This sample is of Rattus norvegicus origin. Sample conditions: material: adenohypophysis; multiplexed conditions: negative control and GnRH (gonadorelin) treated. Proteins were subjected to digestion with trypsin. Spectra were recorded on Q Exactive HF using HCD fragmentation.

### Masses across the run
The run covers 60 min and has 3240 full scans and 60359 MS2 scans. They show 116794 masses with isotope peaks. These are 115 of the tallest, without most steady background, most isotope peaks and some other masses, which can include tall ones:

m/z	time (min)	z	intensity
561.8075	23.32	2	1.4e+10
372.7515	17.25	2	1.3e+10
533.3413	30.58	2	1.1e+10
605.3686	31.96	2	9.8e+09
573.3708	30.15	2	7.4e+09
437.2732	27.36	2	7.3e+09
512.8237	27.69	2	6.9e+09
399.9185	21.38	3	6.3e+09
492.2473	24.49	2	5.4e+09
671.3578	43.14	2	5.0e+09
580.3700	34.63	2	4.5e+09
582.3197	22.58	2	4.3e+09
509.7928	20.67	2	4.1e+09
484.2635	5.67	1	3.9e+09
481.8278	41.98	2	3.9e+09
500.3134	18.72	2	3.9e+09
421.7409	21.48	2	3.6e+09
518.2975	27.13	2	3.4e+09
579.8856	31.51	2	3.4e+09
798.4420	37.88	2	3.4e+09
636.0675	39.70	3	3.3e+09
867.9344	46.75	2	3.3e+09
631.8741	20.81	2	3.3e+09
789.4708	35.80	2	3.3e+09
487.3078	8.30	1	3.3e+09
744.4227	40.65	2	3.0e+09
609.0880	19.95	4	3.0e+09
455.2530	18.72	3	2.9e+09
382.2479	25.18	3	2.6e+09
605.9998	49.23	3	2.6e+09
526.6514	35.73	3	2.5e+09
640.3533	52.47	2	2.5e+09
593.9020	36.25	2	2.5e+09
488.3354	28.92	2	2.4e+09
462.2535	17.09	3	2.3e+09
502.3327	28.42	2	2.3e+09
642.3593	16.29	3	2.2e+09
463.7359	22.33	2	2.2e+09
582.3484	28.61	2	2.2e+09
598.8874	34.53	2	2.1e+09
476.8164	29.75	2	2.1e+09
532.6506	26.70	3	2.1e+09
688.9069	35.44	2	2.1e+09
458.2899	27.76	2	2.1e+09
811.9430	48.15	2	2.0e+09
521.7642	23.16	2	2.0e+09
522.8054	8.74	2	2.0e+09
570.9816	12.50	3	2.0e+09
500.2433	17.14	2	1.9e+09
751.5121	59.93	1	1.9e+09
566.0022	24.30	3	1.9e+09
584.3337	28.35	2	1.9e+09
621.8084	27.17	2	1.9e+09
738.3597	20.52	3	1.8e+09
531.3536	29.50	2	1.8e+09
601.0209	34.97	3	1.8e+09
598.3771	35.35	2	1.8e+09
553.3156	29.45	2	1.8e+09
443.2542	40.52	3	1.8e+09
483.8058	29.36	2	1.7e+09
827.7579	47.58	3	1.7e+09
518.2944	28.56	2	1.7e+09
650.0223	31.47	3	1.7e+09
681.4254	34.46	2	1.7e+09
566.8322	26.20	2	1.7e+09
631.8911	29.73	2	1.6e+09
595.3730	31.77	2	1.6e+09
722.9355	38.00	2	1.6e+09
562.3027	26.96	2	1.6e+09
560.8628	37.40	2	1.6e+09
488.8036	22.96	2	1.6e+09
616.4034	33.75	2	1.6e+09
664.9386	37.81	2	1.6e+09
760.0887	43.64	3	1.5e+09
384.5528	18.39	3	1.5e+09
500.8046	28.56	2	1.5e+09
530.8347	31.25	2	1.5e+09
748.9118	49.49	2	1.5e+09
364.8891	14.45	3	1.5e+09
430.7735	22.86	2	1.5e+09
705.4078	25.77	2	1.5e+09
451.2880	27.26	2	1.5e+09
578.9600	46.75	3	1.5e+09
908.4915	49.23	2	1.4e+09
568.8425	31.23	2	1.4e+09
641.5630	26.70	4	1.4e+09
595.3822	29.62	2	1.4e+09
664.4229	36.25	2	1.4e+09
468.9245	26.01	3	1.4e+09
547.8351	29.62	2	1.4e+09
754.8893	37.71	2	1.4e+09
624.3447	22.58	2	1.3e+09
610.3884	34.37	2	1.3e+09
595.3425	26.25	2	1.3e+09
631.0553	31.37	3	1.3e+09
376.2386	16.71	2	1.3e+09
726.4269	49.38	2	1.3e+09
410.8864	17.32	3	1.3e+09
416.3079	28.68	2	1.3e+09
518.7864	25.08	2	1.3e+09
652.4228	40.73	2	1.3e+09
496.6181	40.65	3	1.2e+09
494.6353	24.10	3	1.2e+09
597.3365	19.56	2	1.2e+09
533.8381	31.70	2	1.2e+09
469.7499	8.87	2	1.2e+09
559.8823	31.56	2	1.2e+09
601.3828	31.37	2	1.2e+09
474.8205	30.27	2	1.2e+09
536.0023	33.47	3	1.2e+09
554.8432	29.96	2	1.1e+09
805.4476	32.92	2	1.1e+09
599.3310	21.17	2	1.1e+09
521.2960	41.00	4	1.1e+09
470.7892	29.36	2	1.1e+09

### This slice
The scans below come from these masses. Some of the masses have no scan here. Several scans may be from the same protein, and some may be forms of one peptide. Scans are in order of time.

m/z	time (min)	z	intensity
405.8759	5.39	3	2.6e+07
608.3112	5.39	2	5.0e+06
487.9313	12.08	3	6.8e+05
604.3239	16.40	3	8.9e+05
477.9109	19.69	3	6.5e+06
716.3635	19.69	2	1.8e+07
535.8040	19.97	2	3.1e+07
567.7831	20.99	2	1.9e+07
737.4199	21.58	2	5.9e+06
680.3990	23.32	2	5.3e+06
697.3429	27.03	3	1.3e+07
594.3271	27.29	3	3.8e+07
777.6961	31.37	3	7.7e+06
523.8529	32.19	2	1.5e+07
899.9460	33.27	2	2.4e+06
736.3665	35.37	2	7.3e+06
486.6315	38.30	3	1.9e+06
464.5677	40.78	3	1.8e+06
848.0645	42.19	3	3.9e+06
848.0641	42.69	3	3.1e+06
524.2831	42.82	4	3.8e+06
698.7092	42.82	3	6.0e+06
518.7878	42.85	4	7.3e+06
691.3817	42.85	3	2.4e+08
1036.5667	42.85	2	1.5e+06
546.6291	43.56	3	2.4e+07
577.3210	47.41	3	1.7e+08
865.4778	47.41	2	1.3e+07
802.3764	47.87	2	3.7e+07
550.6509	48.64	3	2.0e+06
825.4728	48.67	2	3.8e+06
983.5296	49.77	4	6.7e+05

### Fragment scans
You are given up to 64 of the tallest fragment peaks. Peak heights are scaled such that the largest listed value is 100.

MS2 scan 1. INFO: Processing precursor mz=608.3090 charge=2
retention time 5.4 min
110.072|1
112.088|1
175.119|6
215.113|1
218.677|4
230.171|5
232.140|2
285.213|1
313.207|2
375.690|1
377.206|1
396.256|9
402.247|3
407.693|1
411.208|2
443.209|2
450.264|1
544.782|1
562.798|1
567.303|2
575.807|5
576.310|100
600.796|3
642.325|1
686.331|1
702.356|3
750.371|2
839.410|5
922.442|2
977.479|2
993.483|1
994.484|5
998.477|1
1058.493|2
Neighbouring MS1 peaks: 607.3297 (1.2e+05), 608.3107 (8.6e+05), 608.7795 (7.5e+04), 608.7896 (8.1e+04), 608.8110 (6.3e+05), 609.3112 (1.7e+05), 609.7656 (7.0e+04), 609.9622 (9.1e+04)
Peak annotations:
175.119 y1 +R
232.140 y2 +G
402.247 y4 +AV
702.356 y7 +GNE
839.410 y8 +H
377.206 b1 +[+229.1629]-M[+15.9949]
407.693 b5++
443.209 b6++ +A
215.113 y2-NH3
411.208 y8-H2O++
450.264 b2-CH4SO
750.371 b5-CH4SO
576.310 prec-CH4SO++
110.072 imm(H)
112.088 imm(R-NH3)
230.171 intact tag
Candidate sequences:
1) [+229.1629]-M[+15.9949]HGNEAVGR | 99%
From: Carboxypeptidase E (Cpe, P15087)

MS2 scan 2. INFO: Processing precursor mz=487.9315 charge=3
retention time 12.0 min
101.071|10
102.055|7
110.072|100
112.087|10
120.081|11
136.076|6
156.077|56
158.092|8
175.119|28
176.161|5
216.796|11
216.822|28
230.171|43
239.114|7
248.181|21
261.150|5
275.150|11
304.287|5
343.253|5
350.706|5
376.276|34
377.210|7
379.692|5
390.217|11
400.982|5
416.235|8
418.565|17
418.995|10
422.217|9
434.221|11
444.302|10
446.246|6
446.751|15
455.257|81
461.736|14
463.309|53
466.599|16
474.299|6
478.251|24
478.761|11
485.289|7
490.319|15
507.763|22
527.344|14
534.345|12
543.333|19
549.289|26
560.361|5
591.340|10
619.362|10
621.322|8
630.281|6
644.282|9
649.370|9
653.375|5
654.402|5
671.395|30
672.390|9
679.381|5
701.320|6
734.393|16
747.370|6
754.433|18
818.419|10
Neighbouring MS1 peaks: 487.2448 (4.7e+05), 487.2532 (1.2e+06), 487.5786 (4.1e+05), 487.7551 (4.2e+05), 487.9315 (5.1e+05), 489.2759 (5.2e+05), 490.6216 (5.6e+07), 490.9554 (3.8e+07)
Peak annotations:
376.276 y1 +K[+229.1629]
490.319 y2 +N
619.362 y3 +E
734.393 y4 +D
444.302 b2 +[+229.1629]-TI
591.340 b3 +M[+15.9949]
422.217 b5++ +HD
466.599 prec-CH4SO+++
102.055 imm(E)
110.072 imm(H)
230.171 intact tag
Candidate sequences:
1) [+229.1629]-TIM[+15.9949]HDENK[+229.1629] | 99%
From: RCG47974, isoform CRA_f (rCG_47974, A6HX56)

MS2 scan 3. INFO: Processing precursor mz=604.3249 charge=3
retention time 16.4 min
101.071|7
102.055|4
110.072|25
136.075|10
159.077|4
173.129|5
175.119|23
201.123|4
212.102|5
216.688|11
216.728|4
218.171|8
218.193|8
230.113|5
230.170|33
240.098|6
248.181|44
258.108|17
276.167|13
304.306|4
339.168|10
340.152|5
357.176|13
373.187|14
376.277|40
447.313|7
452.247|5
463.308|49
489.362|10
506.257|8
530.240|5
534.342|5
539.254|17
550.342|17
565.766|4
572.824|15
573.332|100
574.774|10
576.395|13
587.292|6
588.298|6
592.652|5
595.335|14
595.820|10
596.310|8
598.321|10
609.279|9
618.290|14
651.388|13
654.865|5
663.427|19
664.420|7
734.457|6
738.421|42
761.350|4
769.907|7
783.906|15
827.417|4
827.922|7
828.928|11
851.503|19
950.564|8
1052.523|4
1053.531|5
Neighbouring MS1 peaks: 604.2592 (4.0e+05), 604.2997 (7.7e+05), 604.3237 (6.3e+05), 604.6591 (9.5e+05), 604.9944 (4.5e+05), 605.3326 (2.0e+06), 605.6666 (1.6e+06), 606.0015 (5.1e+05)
Peak annotations:
376.277 y1 +K[+229.1629]
463.308 y2 +S
576.395 y3 +L
663.427 y4 +S
734.457 y5 +A
373.187 b4++
539.254 b8++
574.774 b9++ +A
618.290 b10++ +S
530.240 b8-H2O++
565.766 b9-H2O++
609.279 b10-H2O++
598.321 prec-H2O+++
102.055 imm(E)
230.170 intact tag
Candidate sequences:
1) [+229.1629]-RDEDSGTSASLSK[+229.1629] | 99%
From: Serine-rich single-pass membrane protein 1 (Ssmem1, A0A8I5ZUI6)

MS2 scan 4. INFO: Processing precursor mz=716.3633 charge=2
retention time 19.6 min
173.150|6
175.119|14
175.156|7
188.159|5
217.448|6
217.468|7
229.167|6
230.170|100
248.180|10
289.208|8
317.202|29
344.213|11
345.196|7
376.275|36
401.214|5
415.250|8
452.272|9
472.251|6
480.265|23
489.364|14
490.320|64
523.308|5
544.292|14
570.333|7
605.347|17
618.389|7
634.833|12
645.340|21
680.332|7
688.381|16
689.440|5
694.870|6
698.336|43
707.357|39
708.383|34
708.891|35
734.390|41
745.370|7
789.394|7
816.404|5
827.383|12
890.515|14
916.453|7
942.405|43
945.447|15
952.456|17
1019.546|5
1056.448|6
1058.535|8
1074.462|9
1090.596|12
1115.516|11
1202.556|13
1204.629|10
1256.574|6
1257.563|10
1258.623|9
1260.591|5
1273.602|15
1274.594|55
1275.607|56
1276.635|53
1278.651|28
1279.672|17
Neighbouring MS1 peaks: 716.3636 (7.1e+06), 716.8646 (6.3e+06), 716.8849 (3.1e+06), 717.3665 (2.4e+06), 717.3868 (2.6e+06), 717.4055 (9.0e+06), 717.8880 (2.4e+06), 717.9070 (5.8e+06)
Peak annotations:
376.275 y1 +K[+229.1629]
490.320 y2 +N
605.347 y3 +D
734.390 y4 +E
952.456 y5 +W[+31.9898]
1115.516 y6 +Y
317.202 b1 +[+229.1629]-S
480.265 b2 +Y
698.336 b3 +W[+31.9898]
827.383 b4 +E
942.405 b5 +D
1056.448 b6 +N
680.332 b3-H2O
289.208 a1
452.272 a2
707.357 prec-H2O++
230.170 intact tag
Candidate sequences:
1) [+229.1629]-SYW[+31.9898]EDNK[+229.1629] | 90%
From: Carboxypeptidase E (Cpe, P15087)

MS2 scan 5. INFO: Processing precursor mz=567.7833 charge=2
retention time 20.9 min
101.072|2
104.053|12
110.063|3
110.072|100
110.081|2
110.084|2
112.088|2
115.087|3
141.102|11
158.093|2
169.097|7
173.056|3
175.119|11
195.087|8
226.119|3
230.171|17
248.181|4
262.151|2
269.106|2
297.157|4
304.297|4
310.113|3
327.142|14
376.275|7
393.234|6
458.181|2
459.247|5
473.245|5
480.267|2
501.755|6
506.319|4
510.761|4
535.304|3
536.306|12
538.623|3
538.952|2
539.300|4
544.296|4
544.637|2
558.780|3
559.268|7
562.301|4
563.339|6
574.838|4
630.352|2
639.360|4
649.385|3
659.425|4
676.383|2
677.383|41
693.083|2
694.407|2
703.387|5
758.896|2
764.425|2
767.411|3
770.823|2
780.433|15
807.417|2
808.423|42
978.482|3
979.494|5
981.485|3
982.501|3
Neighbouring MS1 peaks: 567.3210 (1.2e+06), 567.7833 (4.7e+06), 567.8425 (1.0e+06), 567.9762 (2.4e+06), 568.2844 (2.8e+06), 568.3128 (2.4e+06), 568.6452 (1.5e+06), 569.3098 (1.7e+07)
Peak annotations:
327.142 y3 +HGN
458.181 y4 +M
393.234 b1 +[+229.1629]-Y
506.319 b2 +I
563.339 b3 +G
677.383 b4 +N
808.423 b5 +M
473.245 b6++ +H
501.755 b7++ +G
173.056 y2-NH3
310.113 y3-NH3
649.385 a4
780.433 a5
558.780 prec-H2O++
559.268 prec-NH3++
195.087 HG internal
269.106 MH internal
104.053 imm(M)
110.072 imm(H)
230.171 intact tag
Candidate sequences:
1) [+229.1629]-YIGNMHGN | 99%
From: Carboxypeptidase E (Cpe, P15087) (or a close relative)

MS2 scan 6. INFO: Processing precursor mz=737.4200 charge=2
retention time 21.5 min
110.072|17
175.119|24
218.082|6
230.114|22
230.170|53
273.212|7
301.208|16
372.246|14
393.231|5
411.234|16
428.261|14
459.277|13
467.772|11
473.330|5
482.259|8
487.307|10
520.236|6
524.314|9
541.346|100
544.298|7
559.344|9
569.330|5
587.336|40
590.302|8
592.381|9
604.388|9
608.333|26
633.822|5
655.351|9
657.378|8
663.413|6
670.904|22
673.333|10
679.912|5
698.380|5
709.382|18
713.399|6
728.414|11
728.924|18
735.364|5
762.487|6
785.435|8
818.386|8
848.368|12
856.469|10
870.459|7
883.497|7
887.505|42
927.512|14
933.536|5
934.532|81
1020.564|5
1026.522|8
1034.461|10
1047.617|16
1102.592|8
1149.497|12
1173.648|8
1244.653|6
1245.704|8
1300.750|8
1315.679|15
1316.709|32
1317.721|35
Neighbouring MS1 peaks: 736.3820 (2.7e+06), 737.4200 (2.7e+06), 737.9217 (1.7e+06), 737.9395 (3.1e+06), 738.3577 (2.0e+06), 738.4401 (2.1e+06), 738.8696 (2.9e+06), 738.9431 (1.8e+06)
Peak annotations:
604.388 y3 +LK[+229.1629]D
887.505 y6 +PGE
1102.592 y8 +SQ
301.208 b1 +[+229.1629]-A
372.246 b2 +A
459.277 b3 +S
587.336 b4 +Q
870.459 b7 +PGE
670.904 b9++ +LK[+229.1629]
569.330 b4-H2O
273.212 a1
559.344 a4
728.414 prec-H2O++
230.170 intact tag
Candidate sequences:
1) [+229.1629]-AASQPGELK[+229.1629]D | 99%
From: Carboxypeptidase E (Cpe, P15087)

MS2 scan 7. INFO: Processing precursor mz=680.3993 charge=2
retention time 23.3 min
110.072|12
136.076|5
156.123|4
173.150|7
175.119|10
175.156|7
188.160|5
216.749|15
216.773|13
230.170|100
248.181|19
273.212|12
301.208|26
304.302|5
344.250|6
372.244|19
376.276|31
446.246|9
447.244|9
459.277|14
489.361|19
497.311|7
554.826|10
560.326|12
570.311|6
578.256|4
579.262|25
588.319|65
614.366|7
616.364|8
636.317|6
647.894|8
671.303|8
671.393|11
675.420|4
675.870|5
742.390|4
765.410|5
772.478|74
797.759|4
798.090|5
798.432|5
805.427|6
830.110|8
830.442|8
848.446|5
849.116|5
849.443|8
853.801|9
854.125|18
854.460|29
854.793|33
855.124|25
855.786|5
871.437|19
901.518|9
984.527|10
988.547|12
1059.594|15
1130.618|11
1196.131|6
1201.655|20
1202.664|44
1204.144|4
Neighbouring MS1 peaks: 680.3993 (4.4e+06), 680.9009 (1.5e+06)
Compared with scan 6, this peptide measures about 114.04 Da lighter. Shared peaks include scan 6's b1, b2 and b3. Moved by the same mass: scan 6's y8 to 988.547 (y7 here).
Peak annotations:
376.276 y1 +K[+229.1629]
489.361 y2 +L
675.420 y4 +GE
772.478 y5 +P
901.518 y6 +Q[+0.9840]
988.547 y7 +S
1059.594 y8 +A
301.208 b1 +[+229.1629]-A
372.244 b2 +A
459.277 b3 +S
588.319 b4 +Q[+0.9840]
742.390 b6 +PG
871.437 b7 +E
984.527 b8 +L
570.311 b4-H2O
273.212 a1
344.250 a2
560.326 a4
671.393 prec-H2O++
230.170 intact tag
Candidate sequences:
1) [+229.1629]-AASQ[+0.9840]PGELK[+229.1629] | 99%
From: Carboxypeptidase E (Cpe, P15087)

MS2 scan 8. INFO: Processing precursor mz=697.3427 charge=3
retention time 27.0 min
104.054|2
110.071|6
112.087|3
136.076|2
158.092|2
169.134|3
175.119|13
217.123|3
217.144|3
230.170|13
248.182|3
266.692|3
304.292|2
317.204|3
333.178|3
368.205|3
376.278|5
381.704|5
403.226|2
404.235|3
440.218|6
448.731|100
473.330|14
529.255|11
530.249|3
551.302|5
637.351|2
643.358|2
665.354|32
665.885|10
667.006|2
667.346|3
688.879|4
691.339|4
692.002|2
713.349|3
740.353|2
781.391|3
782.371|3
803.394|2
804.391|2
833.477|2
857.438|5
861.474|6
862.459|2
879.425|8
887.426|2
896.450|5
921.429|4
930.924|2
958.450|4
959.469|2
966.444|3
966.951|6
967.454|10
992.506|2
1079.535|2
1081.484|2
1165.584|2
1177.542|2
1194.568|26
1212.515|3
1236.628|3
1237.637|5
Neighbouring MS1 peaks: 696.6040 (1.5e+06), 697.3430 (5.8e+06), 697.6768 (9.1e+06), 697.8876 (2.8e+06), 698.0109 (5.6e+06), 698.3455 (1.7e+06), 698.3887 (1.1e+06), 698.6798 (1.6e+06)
Peak annotations:
175.119 y1 +R
529.255 y4 +PPC[+57.0215]
896.450 y7 +PNR
448.731 y7++
713.349 y12++
887.426 y15++ +SFN
317.204 b1 +[+229.1629]-S
404.235 b2 +S
551.302 b3 +F
665.354 b4 +N
861.474 b6 +PV
992.506 b7 +M
1079.535 b8 +S
1194.568 b9 +D
781.391 b12++ +PNR
958.450 b15++ +PPC[+57.0215]
158.092 y1-NH3
782.371 y6-NH3
879.425 y7-NH3
440.218 y7-NH3++
1081.484 y9-NH3
1212.515 y10-NH3
1177.542 b9-NH3
637.351 a4
833.477 a6
691.339 prec-H2O+++
368.205 PNR internal
104.054 imm(M)
112.087 imm(R-NH3)
230.170 intact tag
Candidate sequences:
1) [+229.1629]-SSFNPVMSDPNRPPC[+57.0215]R | 99%
From: Carboxypeptidase E (Cpe, P15087)

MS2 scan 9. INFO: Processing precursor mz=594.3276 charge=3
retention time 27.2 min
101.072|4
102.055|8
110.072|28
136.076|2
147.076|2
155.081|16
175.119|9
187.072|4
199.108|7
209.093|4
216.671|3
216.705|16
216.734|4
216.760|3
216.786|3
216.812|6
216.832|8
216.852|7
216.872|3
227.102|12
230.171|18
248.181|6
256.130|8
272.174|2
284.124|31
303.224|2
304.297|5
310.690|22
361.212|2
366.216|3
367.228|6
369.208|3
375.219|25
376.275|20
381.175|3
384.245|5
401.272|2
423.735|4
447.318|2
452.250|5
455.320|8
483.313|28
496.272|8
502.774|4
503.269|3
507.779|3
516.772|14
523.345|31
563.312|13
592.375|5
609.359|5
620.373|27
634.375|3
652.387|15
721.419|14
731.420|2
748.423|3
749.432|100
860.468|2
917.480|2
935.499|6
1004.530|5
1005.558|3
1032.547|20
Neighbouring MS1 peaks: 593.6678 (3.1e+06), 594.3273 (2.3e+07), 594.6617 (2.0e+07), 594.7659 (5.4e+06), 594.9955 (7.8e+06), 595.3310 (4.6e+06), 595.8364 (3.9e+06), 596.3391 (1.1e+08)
Peak annotations:
376.275 y1 +K[+229.1629]
523.345 y2 +F
652.387 y3 +E
749.432 y4 +P
375.219 y4++
935.499 y6 +GE
384.245 b2 +[+229.1629]-PG
483.313 b3 +V
620.373 b4 +H
310.690 b4++
423.735 b6++ +EP
452.250 b7++ +G
1032.547 b8 +E
516.772 b8++
634.375 y3-H2O
731.420 y4-H2O
366.216 y4-H2O++
860.468 y5-H2O
917.480 y6-H2O
507.779 y7-H2O++
455.320 a3
592.375 a4
155.081 PG internal
187.072 GE internal
199.108 EP-CO internal
209.093 EP-H2O internal
227.102 EP internal
284.124 EPG internal
381.175 PGEP internal
102.055 imm(E)
110.072 imm(H)
230.171 intact tag
Candidate sequences:
1) [+229.1629]-PGVHEPGEPEFK[+229.1629] | 99%
From: Carboxypeptidase E (Cpe, P15087) (or a close relative)

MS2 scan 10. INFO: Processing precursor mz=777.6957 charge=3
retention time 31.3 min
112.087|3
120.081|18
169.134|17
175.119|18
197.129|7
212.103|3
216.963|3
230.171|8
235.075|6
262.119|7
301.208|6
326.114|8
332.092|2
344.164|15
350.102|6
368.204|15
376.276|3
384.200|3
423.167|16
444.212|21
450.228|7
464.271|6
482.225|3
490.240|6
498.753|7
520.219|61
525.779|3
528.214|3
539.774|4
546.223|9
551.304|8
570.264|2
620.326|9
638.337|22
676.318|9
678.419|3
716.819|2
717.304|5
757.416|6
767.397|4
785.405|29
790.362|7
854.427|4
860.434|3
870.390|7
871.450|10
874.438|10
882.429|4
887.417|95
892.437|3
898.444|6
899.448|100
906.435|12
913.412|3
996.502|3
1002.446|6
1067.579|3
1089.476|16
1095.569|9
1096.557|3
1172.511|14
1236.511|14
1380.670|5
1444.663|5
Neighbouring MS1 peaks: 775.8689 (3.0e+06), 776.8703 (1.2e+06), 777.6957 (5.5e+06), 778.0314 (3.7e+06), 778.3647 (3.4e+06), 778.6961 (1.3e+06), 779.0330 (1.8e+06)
Peak annotations:
175.119 y1 +R
326.114 y2 +C[+47.9847]
423.167 y3 +P
520.219 y4 +P
676.318 y5 +R
790.362 y6 +N
887.417 y7 +P
444.212 y7++
1002.446 y8 +D
1089.476 y9 +S
1236.511 y10 +M[+15.9949]
716.819 y12++ +PV
301.208 b1 +[+229.1629]-A
464.271 b2 +Y
551.304 b3 +S
638.337 b4 +S
785.405 b5 +F
899.448 b6 +N
996.502 b7 +P
1095.569 b8 +V
1444.663 b11 +M[+15.9949]SD
906.435 b14++ +PNR
870.390 y7-NH3
1172.511 y10-CH4SO
620.326 b4-H2O
767.397 b5-H2O
882.429 b6-NH3
1380.670 b11-CH4SO
871.450 a6
1067.579 a8
169.134 PV-CO internal
197.129 PV internal
212.103 NP internal
235.075 M[+15.9949]S internal
262.119 FN internal
332.092 M[+15.9949]SD-H2O internal
344.164 PVM[+15.9949] internal
350.102 M[+15.9949]SD internal
368.204 PNR internal
546.223 PVM[+15.9949]SD internal
112.087 imm(R-NH3)
120.081 imm(F)
230.171 intact tag
Candidate sequences:
1) [+229.1629]-AYSSFNPVM[+15.9949]SDPNRPPC[+47.9847]R | 90%
From: Carboxypeptidase E (Cpe, P15087)

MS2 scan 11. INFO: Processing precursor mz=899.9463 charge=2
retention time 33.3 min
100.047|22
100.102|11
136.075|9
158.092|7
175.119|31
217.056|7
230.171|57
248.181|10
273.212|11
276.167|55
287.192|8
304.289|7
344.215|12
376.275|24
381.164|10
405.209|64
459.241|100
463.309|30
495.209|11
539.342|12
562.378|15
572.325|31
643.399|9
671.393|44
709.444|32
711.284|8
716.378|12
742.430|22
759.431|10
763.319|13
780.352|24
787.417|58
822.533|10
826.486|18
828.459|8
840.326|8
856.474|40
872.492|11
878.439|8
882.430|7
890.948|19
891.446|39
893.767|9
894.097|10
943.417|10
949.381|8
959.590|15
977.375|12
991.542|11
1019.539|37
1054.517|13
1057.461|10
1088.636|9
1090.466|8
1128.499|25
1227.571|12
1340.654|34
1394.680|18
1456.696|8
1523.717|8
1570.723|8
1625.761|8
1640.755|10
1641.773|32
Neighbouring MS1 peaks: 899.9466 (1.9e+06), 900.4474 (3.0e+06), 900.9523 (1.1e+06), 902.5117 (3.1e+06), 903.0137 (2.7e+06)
Peak annotations:
175.119 y1 +R
276.167 y2 +T
405.209 y3 +E
780.352 y6 +PYD
943.417 y7 +Y
1057.461 y8 +N
1128.499 y9 +A
1227.571 y10 +V
1340.654 y11 +L
287.192 b1 +[+229.1629]-G
344.215 b2 +G
459.241 b3 +D
572.325 b4 +L
671.393 b5 +V
742.430 b6 +A
856.474 b7 +N
1019.539 b8 +Y
1394.680 b11 +PYD
1523.717 b12 +E
158.092 y1-NH3
763.319 y6-NH3
643.399 a5
991.542 a8
890.948 prec-H2O++
136.075 imm(Y)
230.171 intact tag
891.446 prec-H2O++ isotope
Candidate sequences:
1) [+229.1629]-GGDLVANYPYDETR | 99%
From: Carboxypeptidase E (Cpe, P15087)

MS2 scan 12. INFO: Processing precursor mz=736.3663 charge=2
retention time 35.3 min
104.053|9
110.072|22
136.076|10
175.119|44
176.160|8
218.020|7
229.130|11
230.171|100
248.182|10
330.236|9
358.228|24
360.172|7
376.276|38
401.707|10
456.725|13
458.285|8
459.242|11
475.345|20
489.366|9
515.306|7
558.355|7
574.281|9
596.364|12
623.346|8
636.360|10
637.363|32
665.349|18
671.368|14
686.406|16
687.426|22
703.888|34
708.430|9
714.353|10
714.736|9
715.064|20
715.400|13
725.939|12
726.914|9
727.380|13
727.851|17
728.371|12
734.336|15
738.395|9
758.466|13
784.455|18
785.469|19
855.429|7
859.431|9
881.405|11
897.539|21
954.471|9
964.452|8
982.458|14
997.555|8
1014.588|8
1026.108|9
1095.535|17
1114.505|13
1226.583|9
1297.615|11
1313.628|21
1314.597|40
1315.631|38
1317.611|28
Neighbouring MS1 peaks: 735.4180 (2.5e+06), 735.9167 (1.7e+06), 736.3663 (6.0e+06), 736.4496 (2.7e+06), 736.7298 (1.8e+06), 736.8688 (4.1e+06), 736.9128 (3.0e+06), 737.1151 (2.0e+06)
Peak annotations:
175.119 y1 +R
738.395 y6
954.471 y8 +SE
1114.505 y9 +C[+57.0215]
358.228 b1 +[+229.1629]-Q
734.336 b4 +C[+57.0215]SE
881.405 b5 +F
982.458 b6 +T
1095.535 b7 +L
1226.583 b8 +M
1297.615 b9 +A
229.130 y2-NH3
360.172 y3-NH3
964.452 b6-H2O
330.236 a1
727.851 prec-NH3++
104.053 imm(M)
230.171 intact tag
Candidate sequences:
1) [+229.1629]-QC[+57.0215]SEFTLMAR | 99%
From: Syntaxin-5 (Stx5, Q08851)

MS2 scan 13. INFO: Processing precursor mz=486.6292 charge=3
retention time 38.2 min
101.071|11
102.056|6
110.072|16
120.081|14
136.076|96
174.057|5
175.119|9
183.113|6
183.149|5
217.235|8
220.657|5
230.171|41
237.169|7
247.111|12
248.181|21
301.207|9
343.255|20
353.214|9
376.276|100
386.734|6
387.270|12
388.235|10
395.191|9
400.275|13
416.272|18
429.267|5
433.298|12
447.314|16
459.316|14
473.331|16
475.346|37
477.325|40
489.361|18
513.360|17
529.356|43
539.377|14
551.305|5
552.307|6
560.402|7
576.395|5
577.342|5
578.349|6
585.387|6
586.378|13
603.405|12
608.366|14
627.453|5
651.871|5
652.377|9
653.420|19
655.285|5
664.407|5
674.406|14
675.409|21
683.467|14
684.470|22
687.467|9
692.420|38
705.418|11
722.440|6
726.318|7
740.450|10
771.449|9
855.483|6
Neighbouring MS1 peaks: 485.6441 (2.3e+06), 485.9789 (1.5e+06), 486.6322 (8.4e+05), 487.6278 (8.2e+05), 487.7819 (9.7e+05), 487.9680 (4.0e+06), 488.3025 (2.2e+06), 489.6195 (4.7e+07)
Peak annotations:
376.276 y1 +K[+229.1629]
475.346 y2 +V
603.405 y3 +Q
416.272 b2 +[+229.1629]-SV
529.356 b3 +I
692.420 b4 +Y
855.483 b5 +Y
586.378 y3-NH3
674.406 b4-H2O
101.071 imm(Q)
136.076 imm(Y)
230.171 intact tag
Candidate sequences:
1) [+229.1629]-SVIYYQVK[+229.1629] | 80%
From: RCG47974, isoform CRA_f (rCG_47974, A6HX56), if the peptide is right

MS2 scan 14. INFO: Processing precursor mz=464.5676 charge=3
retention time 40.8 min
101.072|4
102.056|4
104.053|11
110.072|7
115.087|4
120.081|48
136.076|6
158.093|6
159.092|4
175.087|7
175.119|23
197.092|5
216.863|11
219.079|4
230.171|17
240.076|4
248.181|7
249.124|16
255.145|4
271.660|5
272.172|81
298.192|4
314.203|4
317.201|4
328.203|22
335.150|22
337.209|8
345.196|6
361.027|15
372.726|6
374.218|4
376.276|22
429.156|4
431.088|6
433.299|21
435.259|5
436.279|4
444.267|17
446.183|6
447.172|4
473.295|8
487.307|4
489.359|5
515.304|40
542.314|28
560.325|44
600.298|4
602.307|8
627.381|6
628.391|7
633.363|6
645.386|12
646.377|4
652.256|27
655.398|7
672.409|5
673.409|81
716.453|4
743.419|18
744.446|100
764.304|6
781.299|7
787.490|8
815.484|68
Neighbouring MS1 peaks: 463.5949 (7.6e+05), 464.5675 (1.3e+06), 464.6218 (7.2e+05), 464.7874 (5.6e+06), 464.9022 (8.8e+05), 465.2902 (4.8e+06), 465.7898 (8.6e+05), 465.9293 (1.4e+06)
Peak annotations:
175.119 y1 +R
272.172 y2 +P
764.304 y6
345.196 b1 +[+229.1629]-D
444.267 b2 +V
515.304 b3 +A
628.391 b4 +I
743.419 b5 +D
158.093 y1-NH3
255.145 y2-NH3
317.201 a1
487.307 a3
104.053 imm(M)
230.171 intact tag
Candidate sequences:
1) [+229.1629]-DVAIDMMDPR | 99%
From: Syntaxin-5 (Stx5, Q08851)

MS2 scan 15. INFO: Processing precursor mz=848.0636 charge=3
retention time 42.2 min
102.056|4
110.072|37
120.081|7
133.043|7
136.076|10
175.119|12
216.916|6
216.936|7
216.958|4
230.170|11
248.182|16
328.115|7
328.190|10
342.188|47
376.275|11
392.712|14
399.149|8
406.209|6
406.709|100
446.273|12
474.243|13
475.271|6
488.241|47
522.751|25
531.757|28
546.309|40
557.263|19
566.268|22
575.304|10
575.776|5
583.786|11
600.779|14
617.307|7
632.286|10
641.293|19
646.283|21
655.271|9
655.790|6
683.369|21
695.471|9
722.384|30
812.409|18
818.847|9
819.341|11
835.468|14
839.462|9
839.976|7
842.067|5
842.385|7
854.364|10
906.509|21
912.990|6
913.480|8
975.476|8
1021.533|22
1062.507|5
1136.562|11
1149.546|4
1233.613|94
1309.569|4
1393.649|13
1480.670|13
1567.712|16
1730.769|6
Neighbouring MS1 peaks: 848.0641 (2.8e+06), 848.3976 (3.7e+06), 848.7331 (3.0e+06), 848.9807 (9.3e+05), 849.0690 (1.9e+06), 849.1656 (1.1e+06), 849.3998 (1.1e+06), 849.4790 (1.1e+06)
Peak annotations:
175.119 y1 +R
446.273 y4 +SLA
722.384 y6 +FQ[+0.9840]
835.468 y7 +I
906.509 y8 +A
1021.533 y9 +D
1136.562 y10 +D
1233.613 y11 +P
617.307 y11++
1393.649 y12 +C[+57.0215]
1480.670 y13 +S
1567.712 y14 +S
1730.769 y15 +Y
475.271 b3 +[+229.1629]-SGT
546.309 b4 +A
683.369 b5 +H
342.188 b5++
812.409 b6 +E
406.709 b6++
975.476 b7 +Y
488.241 b7++
1062.507 b8 +S
531.757 b8++
1149.546 b9 +S
1309.569 b10 +C[+57.0215]
818.847 b13++ +PDD
854.364 b14++ +A
522.751 b8-H2O++
566.268 b9-H2O++
646.283 b10-H2O++
842.067 prec-H2O+++
842.385 prec-NH3+++
328.115 PDD internal
399.149 PDDA internal
102.056 imm(E)
110.072 imm(H)
120.081 imm(F)
133.043 imm(C(cam))
136.076 imm(Y)
230.170 intact tag
819.341 b13++ isotope
Candidate sequences:
1) [+229.1629]-SGTAHEYSSC[+57.0215]PDDAIFQ[+0.9840]SLAR | 98%
From: Carboxypeptidase E (Cpe, P15087)

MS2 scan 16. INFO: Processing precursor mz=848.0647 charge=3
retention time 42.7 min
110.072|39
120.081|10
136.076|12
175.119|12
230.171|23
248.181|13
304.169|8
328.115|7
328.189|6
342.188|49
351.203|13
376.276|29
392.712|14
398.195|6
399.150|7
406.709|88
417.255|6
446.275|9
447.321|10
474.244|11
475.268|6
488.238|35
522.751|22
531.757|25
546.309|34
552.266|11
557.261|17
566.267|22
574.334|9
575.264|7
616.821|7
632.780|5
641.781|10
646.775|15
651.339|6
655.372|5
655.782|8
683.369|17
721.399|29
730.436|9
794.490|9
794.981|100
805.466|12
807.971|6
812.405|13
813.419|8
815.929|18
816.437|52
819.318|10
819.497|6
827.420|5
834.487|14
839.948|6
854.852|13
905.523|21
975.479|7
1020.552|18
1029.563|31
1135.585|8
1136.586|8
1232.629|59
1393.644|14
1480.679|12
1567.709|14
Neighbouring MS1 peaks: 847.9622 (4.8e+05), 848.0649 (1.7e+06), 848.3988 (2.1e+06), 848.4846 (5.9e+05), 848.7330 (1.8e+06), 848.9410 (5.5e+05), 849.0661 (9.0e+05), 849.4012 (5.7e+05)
The same neutral mass and time as scan 15, whose b7, b7++, b8++, y4, y10, y12, y13 and y14 are here too. So this is probably the same peptide, although on its own this scan gives no match.
Peak annotations: no ion series assigned
Candidate sequences: no reliable match

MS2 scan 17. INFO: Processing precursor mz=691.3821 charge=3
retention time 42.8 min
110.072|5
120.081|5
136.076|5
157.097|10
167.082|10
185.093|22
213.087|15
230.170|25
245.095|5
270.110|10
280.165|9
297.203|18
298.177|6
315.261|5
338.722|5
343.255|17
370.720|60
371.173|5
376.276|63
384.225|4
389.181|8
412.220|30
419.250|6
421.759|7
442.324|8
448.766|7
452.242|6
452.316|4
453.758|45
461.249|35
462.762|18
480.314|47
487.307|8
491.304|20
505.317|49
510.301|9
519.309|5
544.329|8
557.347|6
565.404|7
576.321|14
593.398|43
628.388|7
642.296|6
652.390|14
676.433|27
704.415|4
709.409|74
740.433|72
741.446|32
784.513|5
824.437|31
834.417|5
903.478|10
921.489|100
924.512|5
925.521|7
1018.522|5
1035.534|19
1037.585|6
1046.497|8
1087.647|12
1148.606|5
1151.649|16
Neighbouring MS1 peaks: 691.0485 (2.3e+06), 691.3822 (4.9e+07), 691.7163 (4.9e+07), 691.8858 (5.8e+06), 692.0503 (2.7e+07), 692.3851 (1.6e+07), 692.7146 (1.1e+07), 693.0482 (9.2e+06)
Peak annotations:
376.276 y1 +K[+229.1629]
505.317 y2 +E
652.390 y3 +F
709.409 y4 +G
824.437 y5 +D
921.489 y6 +P
461.249 y6++
1035.534 y7 +N
1148.606 y8 +L
343.255 b1 +[+229.1629]-I
480.314 b2 +H
593.398 b3 +I
297.203 b3++
740.433 b4 +M[+15.9949]
370.720 b4++
419.250 b5++ +P
924.512 b6 +S
462.762 b6++
519.309 b7++ +L
1151.649 b8 +N
576.321 b8++
487.307 y2-H2O
903.478 y6-H2O
452.242 y6-H2O++
676.433 b4-CH4SO
453.758 b6-H2O++
510.301 b7-H2O++
1087.647 b8-CH4SO
315.261 a1
452.316 a2
565.404 a3
157.097 PS-CO internal
167.082 PS-H2O internal
185.093 PS internal
213.087 PD internal
245.095 M[+15.9949]P internal
270.110 PDG internal
280.165 PSL-H2O internal
298.177 PSL internal
412.220 PSLN internal
110.072 imm(H)
120.081 imm(F)
230.170 intact tag
Candidate sequences:
1) [+229.1629]-IHIM[+15.9949]PSLNPDGFEK[+229.1629] | 99%
From: Carboxypeptidase E (Cpe, P15087)

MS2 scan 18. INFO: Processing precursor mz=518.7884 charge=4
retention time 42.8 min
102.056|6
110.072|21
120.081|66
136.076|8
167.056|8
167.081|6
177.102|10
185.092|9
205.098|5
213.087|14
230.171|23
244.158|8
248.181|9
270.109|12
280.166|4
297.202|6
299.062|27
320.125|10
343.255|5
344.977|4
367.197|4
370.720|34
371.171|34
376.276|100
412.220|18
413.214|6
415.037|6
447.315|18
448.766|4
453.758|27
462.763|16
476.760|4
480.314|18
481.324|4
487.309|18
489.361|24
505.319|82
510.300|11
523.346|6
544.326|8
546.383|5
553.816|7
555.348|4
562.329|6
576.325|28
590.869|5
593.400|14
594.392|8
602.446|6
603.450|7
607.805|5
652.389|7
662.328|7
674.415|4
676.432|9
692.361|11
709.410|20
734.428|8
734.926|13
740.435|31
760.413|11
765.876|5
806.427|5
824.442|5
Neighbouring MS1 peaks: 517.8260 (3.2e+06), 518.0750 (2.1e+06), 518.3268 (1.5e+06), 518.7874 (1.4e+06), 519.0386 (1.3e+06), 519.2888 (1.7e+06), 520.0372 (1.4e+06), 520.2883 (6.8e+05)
The same neutral mass as scan 17, in a different charge state and at about the same time. Recurring here: that scan's b4++, b6++, b8++, y1, y2, y3, y4 and y5.
Peak annotations:
376.276 y1 +K[+229.1629]
505.319 y2 +E
652.389 y3 +F
709.410 y4 +G
824.442 y5 +D
343.255 b1 +[+229.1629]-I
480.314 b2 +H
593.400 b3 +I
297.202 b3++
740.435 b4 +M[+15.9949]
370.720 b4++
462.763 b6++ +PS
576.325 b8++ +LN
487.309 y2-H2O
244.158 y2-H2O++
806.427 y5-H2O
676.432 b4-CH4SO
453.758 b6-H2O++
510.300 b7-H2O++
167.081 PS-H2O internal
177.102 GF-CO internal
185.092 PS internal
205.098 GF internal
213.087 PD internal
270.109 PDG internal
320.125 DGF internal
412.220 PSLN internal
102.056 imm(E)
110.072 imm(H)
120.081 imm(F)
230.171 intact tag
Candidate sequences:
1) [+229.1629]-IHIM[+15.9949]PSLNPDGFEK[+229.1629] | 99%
From: Carboxypeptidase E (Cpe, P15087)

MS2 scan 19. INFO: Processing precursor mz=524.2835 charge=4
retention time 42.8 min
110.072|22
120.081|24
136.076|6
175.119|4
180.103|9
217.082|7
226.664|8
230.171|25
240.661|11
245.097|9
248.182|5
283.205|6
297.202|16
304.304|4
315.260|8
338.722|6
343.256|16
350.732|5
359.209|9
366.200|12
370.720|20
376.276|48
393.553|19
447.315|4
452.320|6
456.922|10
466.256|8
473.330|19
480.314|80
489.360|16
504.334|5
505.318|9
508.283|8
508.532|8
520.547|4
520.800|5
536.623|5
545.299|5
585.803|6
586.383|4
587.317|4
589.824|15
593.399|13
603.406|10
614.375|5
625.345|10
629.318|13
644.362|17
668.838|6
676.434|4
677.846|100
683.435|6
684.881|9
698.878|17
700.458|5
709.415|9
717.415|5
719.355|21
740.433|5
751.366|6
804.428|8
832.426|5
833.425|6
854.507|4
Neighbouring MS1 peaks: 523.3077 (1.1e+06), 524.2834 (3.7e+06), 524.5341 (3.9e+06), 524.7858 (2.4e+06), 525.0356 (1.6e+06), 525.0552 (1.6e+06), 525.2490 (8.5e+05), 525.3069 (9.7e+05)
Against scan 18, the neutral mass is about 21.98 Da heavier. Shared peaks include that scan's b2, b3, b3++, b4, b4++, y1, y2 and y4.
Peak annotations:
376.276 y1 +K[+229.1629]
505.318 y2 +E
709.415 y4 +GF
585.803 y8++
629.318 y9++ +S
677.846 y10++ +P
751.366 y11++ +M[+15.9949]
343.256 b1 +[+229.1629]-I
480.314 b2 +H
240.661 b2++
593.399 b3 +I
297.202 b3++
740.433 b4 +M[+15.9949]
370.720 b4++
668.838 y10-H2O++
676.434 b4-CH4SO
315.260 a1
452.320 a2
508.283 prec-CH4SO++++
245.097 M[+15.9949]P internal
110.072 imm(H)
120.081 imm(F)
230.171 intact tag
508.532 prec-CH4SO++++ isotope
Candidate sequences:
1) [+229.1629]-IHIM[+15.9949]PSLNPDGFEK[+229.1629] with a sodium ion in place of a proton (+21.982 Da) (unlocalised) | 90%
From: Carboxypeptidase E (Cpe, P15087)

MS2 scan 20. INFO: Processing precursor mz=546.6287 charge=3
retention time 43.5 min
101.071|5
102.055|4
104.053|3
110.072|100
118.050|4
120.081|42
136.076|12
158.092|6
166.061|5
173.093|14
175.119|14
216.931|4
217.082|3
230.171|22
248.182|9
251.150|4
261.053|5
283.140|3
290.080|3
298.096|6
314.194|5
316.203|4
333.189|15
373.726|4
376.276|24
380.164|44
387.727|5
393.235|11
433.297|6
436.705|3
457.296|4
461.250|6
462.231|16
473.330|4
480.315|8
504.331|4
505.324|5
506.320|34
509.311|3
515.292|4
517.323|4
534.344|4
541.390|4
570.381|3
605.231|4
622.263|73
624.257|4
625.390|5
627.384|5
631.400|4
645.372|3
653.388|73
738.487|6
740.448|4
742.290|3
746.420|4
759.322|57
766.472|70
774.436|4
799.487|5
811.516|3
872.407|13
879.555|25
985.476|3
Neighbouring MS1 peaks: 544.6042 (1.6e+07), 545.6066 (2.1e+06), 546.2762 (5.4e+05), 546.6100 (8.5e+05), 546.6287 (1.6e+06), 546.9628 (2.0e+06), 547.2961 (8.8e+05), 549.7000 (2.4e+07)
Peak annotations:
175.119 y1 +R
333.189 y3 +GT
462.231 y4 +E
622.263 y5 +C[+57.0215]
759.322 y6 +H
380.164 y6++
872.407 y7 +I
436.705 y7++
393.235 b1 +[+229.1629]-Y
506.320 b2 +L
653.388 b3 +F
766.472 b4 +L
879.555 b5 +I
158.092 y1-NH3
605.231 y5-NH3
742.290 y6-NH3
625.390 a3
251.150 IH internal
290.080 C[+57.0215]E internal
298.096 HC[+57.0215] internal
102.055 imm(E)
110.072 imm(H)
120.081 imm(F)
136.076 imm(Y)
230.171 intact tag
Candidate sequences:
1) [+229.1629]-YLFLIHC[+57.0215]EGTR | 99%
From: 1-acyl-sn-glycerol-3-phosphate acyltransferase delta (Agpat4, Q924S1)

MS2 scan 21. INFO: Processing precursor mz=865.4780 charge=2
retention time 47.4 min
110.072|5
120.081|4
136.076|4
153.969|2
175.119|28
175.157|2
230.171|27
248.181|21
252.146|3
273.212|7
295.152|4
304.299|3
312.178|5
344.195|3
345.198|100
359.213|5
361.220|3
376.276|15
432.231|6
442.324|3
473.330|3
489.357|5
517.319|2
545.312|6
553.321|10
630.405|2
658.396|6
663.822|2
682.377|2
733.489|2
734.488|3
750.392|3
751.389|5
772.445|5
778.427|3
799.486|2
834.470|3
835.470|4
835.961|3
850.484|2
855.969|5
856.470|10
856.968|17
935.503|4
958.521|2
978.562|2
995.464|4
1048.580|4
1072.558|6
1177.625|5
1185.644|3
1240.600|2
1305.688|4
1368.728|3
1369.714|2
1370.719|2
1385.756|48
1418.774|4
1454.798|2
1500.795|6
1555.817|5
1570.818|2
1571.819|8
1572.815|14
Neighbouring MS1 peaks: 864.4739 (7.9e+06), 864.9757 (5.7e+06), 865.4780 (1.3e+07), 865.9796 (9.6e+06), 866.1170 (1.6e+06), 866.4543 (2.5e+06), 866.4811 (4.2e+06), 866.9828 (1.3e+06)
Peak annotations:
175.119 y1 +R
312.178 y2 +H
553.321 y4 +QI
958.521 y7 +YLE
1072.558 y8 +N
1185.644 y9 +I
1385.756 y11 +SL
345.198 b1 +[+229.1629]-N[+0.9840]
432.231 b2 +S
545.312 b3 +L
658.396 b4 +I
772.445 b5 +N
935.503 b6 +Y
1048.580 b7 +L
1177.625 b8 +E
1305.688 b9 +Q
1418.774 b10 +I
1555.817 b11 +H
778.427 b11++
295.152 y2-NH3
1368.728 y11-NH3
517.319 a3
630.405 a4
856.470 prec-H2O++
856.968 prec-NH3++
110.072 imm(H)
136.076 imm(Y)
230.171 intact tag
Candidate sequences:
1) [+229.1629]-N[+0.9840]SLINYLEQIHR | 99%
From: Carboxypeptidase E (Cpe, P15087)

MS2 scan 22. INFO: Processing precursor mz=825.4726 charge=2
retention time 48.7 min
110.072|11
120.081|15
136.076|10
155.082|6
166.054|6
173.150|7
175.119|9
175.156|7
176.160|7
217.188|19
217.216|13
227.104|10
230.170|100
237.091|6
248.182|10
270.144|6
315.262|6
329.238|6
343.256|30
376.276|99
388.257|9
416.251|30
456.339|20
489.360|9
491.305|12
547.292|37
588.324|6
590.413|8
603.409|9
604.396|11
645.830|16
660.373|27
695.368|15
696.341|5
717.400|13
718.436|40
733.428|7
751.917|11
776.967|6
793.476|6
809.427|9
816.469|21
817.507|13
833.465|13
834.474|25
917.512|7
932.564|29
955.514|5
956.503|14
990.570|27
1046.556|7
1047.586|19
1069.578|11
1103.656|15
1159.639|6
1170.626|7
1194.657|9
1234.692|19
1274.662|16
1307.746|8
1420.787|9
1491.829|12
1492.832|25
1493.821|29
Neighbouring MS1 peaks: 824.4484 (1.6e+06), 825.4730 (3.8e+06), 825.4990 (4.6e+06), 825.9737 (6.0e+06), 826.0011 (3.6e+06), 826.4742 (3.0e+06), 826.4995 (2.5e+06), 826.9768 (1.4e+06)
Peak annotations:
376.276 y1 +K[+229.1629]
491.305 y2 +D
604.396 y3 +I
733.428 y4 +E
834.474 y5 +T
990.570 y7 +GV
1103.656 y8 +I
1234.692 y9 +M
416.251 b1 +[+229.1629]-W
547.292 b2 +M
660.373 b3 +I
717.400 b4 +G
816.469 b5 +V
917.512 b6 +T
1046.556 b7 +E
1159.639 b8 +I
1274.662 b9 +D
388.257 a1
230.170 intact tag
Candidate sequences:
1) [+229.1629]-WMIGVTEIDK[+229.1629] | 99%
From: 1-acyl-sn-glycerol-3-phosphate acyltransferase delta (Agpat4, Q924S1)

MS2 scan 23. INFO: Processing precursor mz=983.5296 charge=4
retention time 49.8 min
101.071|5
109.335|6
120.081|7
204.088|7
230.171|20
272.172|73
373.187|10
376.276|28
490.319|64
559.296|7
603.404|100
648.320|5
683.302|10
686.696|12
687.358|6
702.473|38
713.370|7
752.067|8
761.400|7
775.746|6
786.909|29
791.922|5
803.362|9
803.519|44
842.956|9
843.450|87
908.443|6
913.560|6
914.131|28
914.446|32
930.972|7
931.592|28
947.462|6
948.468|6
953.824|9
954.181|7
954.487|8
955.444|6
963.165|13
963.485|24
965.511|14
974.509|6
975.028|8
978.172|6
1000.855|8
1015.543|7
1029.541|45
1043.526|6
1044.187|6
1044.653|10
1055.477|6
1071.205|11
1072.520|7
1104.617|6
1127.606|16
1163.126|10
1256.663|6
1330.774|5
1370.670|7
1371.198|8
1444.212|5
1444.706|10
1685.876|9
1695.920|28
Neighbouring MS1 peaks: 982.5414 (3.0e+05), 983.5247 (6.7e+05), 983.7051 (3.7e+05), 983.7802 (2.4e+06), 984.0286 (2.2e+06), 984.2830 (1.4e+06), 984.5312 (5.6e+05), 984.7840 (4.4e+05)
Peak annotations:
376.276 y1 +K[+229.1629]
490.319 y2 +N
603.404 y3 +I
702.473 y4 +V
803.519 y5 +T
931.592 y6 +Q
1044.653 y7 +L
559.296 b3 +[+229.1629]-VDD
803.362 b5 +ED
713.370 b8++ +K[+229.1629]QH
786.909 b9++ +F
1685.876 b10 +I
843.450 b10++
965.511 b12++ +PF
1029.541 b13++ +Q
686.696 b13+++
1127.606 b15++ +PV
752.067 b15+++
1163.126 b16++ +A
775.746 b16+++
1370.670 b20++
914.131 b20+++
1444.212 b21++ +F
963.165 b21+++
1000.855 b22+++ +L
1043.526 b23+++ +Q
913.560 y6-H2O
373.187 PFQ internal
101.071 imm(Q)
120.081 imm(F)
230.171 intact tag
1444.706 b21++ isotope
Candidate sequences:
1) [+229.1629]-VDDEDK[+229.1629]QHFIPFQPVAGENDFLQTVINK[+229.1629] | 99%
From: RCG47974, isoform CRA_f (rCG_47974, A6HX56)

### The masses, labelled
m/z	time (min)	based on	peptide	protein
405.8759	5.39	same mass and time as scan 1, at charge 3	[+229.1629]-M[+15.9949]HGNEAVGR	Cpe
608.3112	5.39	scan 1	[+229.1629]-M[+15.9949]HGNEAVGR	Cpe
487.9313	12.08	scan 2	[+229.1629]-TIM[+15.9949]HDENK[+229.1629]	RCG47974, isoform CRA_f (A6HX56)
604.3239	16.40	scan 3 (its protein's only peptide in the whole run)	[+229.1629]-RDEDSGTSASLSK[+229.1629]	Ssmem1 (rests on one peptide)
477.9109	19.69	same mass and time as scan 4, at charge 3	[+229.1629]-SYW[+31.9898]EDNK[+229.1629]	Cpe
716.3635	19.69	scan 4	[+229.1629]-SYW[+31.9898]EDNK[+229.1629]	Cpe
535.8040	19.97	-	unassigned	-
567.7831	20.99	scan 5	[+229.1629]-YIGNMHGN	Cpe (or a close relative)
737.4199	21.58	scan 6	[+229.1629]-AASQPGELK[+229.1629]D	Cpe
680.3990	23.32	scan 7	[+229.1629]-AASQ[+0.9840]PGELK[+229.1629]	Cpe
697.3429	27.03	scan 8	[+229.1629]-SSFNPVMSDPNRPPC[+57.0215]R	Cpe
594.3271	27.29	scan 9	[+229.1629]-PGVHEPGEPEFK[+229.1629]	Cpe (or a close relative)
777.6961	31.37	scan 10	[+229.1629]-AYSSFNPVM[+15.9949]SDPNRPPC[+47.9847]R	Cpe
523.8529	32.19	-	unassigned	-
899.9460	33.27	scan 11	[+229.1629]-GGDLVANYPYDETR	Cpe
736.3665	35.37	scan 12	[+229.1629]-QC[+57.0215]SEFTLMAR	Stx5
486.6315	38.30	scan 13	[+229.1629]-SVIYYQVK[+229.1629] (uncertain)	RCG47974, isoform CRA_f (A6HX56), if the peptide is right
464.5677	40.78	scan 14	[+229.1629]-DVAIDMMDPR	Stx5
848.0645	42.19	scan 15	[+229.1629]-SGTAHEYSSC[+57.0215]PDDAIFQ[+0.9840]SLAR	Cpe
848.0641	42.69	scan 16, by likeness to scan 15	[+229.1629]-SGTAHEYSSC[+57.0215]PDDAIFQ[+0.9840]SLAR	Cpe
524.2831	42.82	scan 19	[+229.1629]-IHIM[+15.9949]PSLNPDGFEK[+229.1629] + a sodium ion in place of a proton (+21.982 Da) (site open)	Cpe
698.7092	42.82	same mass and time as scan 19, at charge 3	[+229.1629]-IHIM[+15.9949]PSLNPDGFEK[+229.1629] with a sodium ion in place of a proton (+21.982 Da); the site is not settled	Cpe
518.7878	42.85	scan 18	[+229.1629]-IHIM[+15.9949]PSLNPDGFEK[+229.1629]	Cpe
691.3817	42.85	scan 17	[+229.1629]-IHIM[+15.9949]PSLNPDGFEK[+229.1629]	Cpe
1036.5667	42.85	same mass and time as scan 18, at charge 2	[+229.1629]-IHIM[+15.9949]PSLNPDGFEK[+229.1629]	Cpe
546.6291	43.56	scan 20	[+229.1629]-YLFLIHC[+57.0215]EGTR	Agpat4
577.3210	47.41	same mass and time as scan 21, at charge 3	[+229.1629]-N[+0.9840]SLINYLEQIHR	Cpe
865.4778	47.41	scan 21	[+229.1629]-N[+0.9840]SLINYLEQIHR	Cpe
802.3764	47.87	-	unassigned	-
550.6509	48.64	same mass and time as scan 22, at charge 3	[+229.1629]-WMIGVTEIDK[+229.1629]	Agpat4
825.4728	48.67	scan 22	[+229.1629]-WMIGVTEIDK[+229.1629]	Agpat4
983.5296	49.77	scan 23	[+229.1629]-VDDEDK[+229.1629]QHFIPFQPVAGENDFLQTVINK[+229.1629]	RCG47974, isoform CRA_f (A6HX56)

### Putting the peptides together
- Scans 1, 4, 5, 6, 7, 8, 9, 10, 11, 15, 17, 18, 19 and 21: 12 peptides of Carboxypeptidase E (Cpe, P15087). These scans cover residues 97-121, 151-174, 249-301 and 356-374 of its 476 residues. 2 of the peptides could also come from a close relative.
- Scans 2 and 23: 2 peptides of RCG47974, isoform CRA_f (rCG_47974, A6HX56). These scans cover residues 227-254 and 1073-1080 of its 1443 residues. Scan 13 may belong here too.
- Scans 12 and 14: 2 peptides of Syntaxin-5 (Stx5, Q08851). These scans cover residues 90-99 and 242-251 of its 355 residues.
- Scans 20 and 22: 2 peptides of 1-acyl-sn-glycerol-3-phosphate acyltransferase delta (Agpat4, Q924S1). These scans cover residues 169-179 and 354-363 of its 378 residues.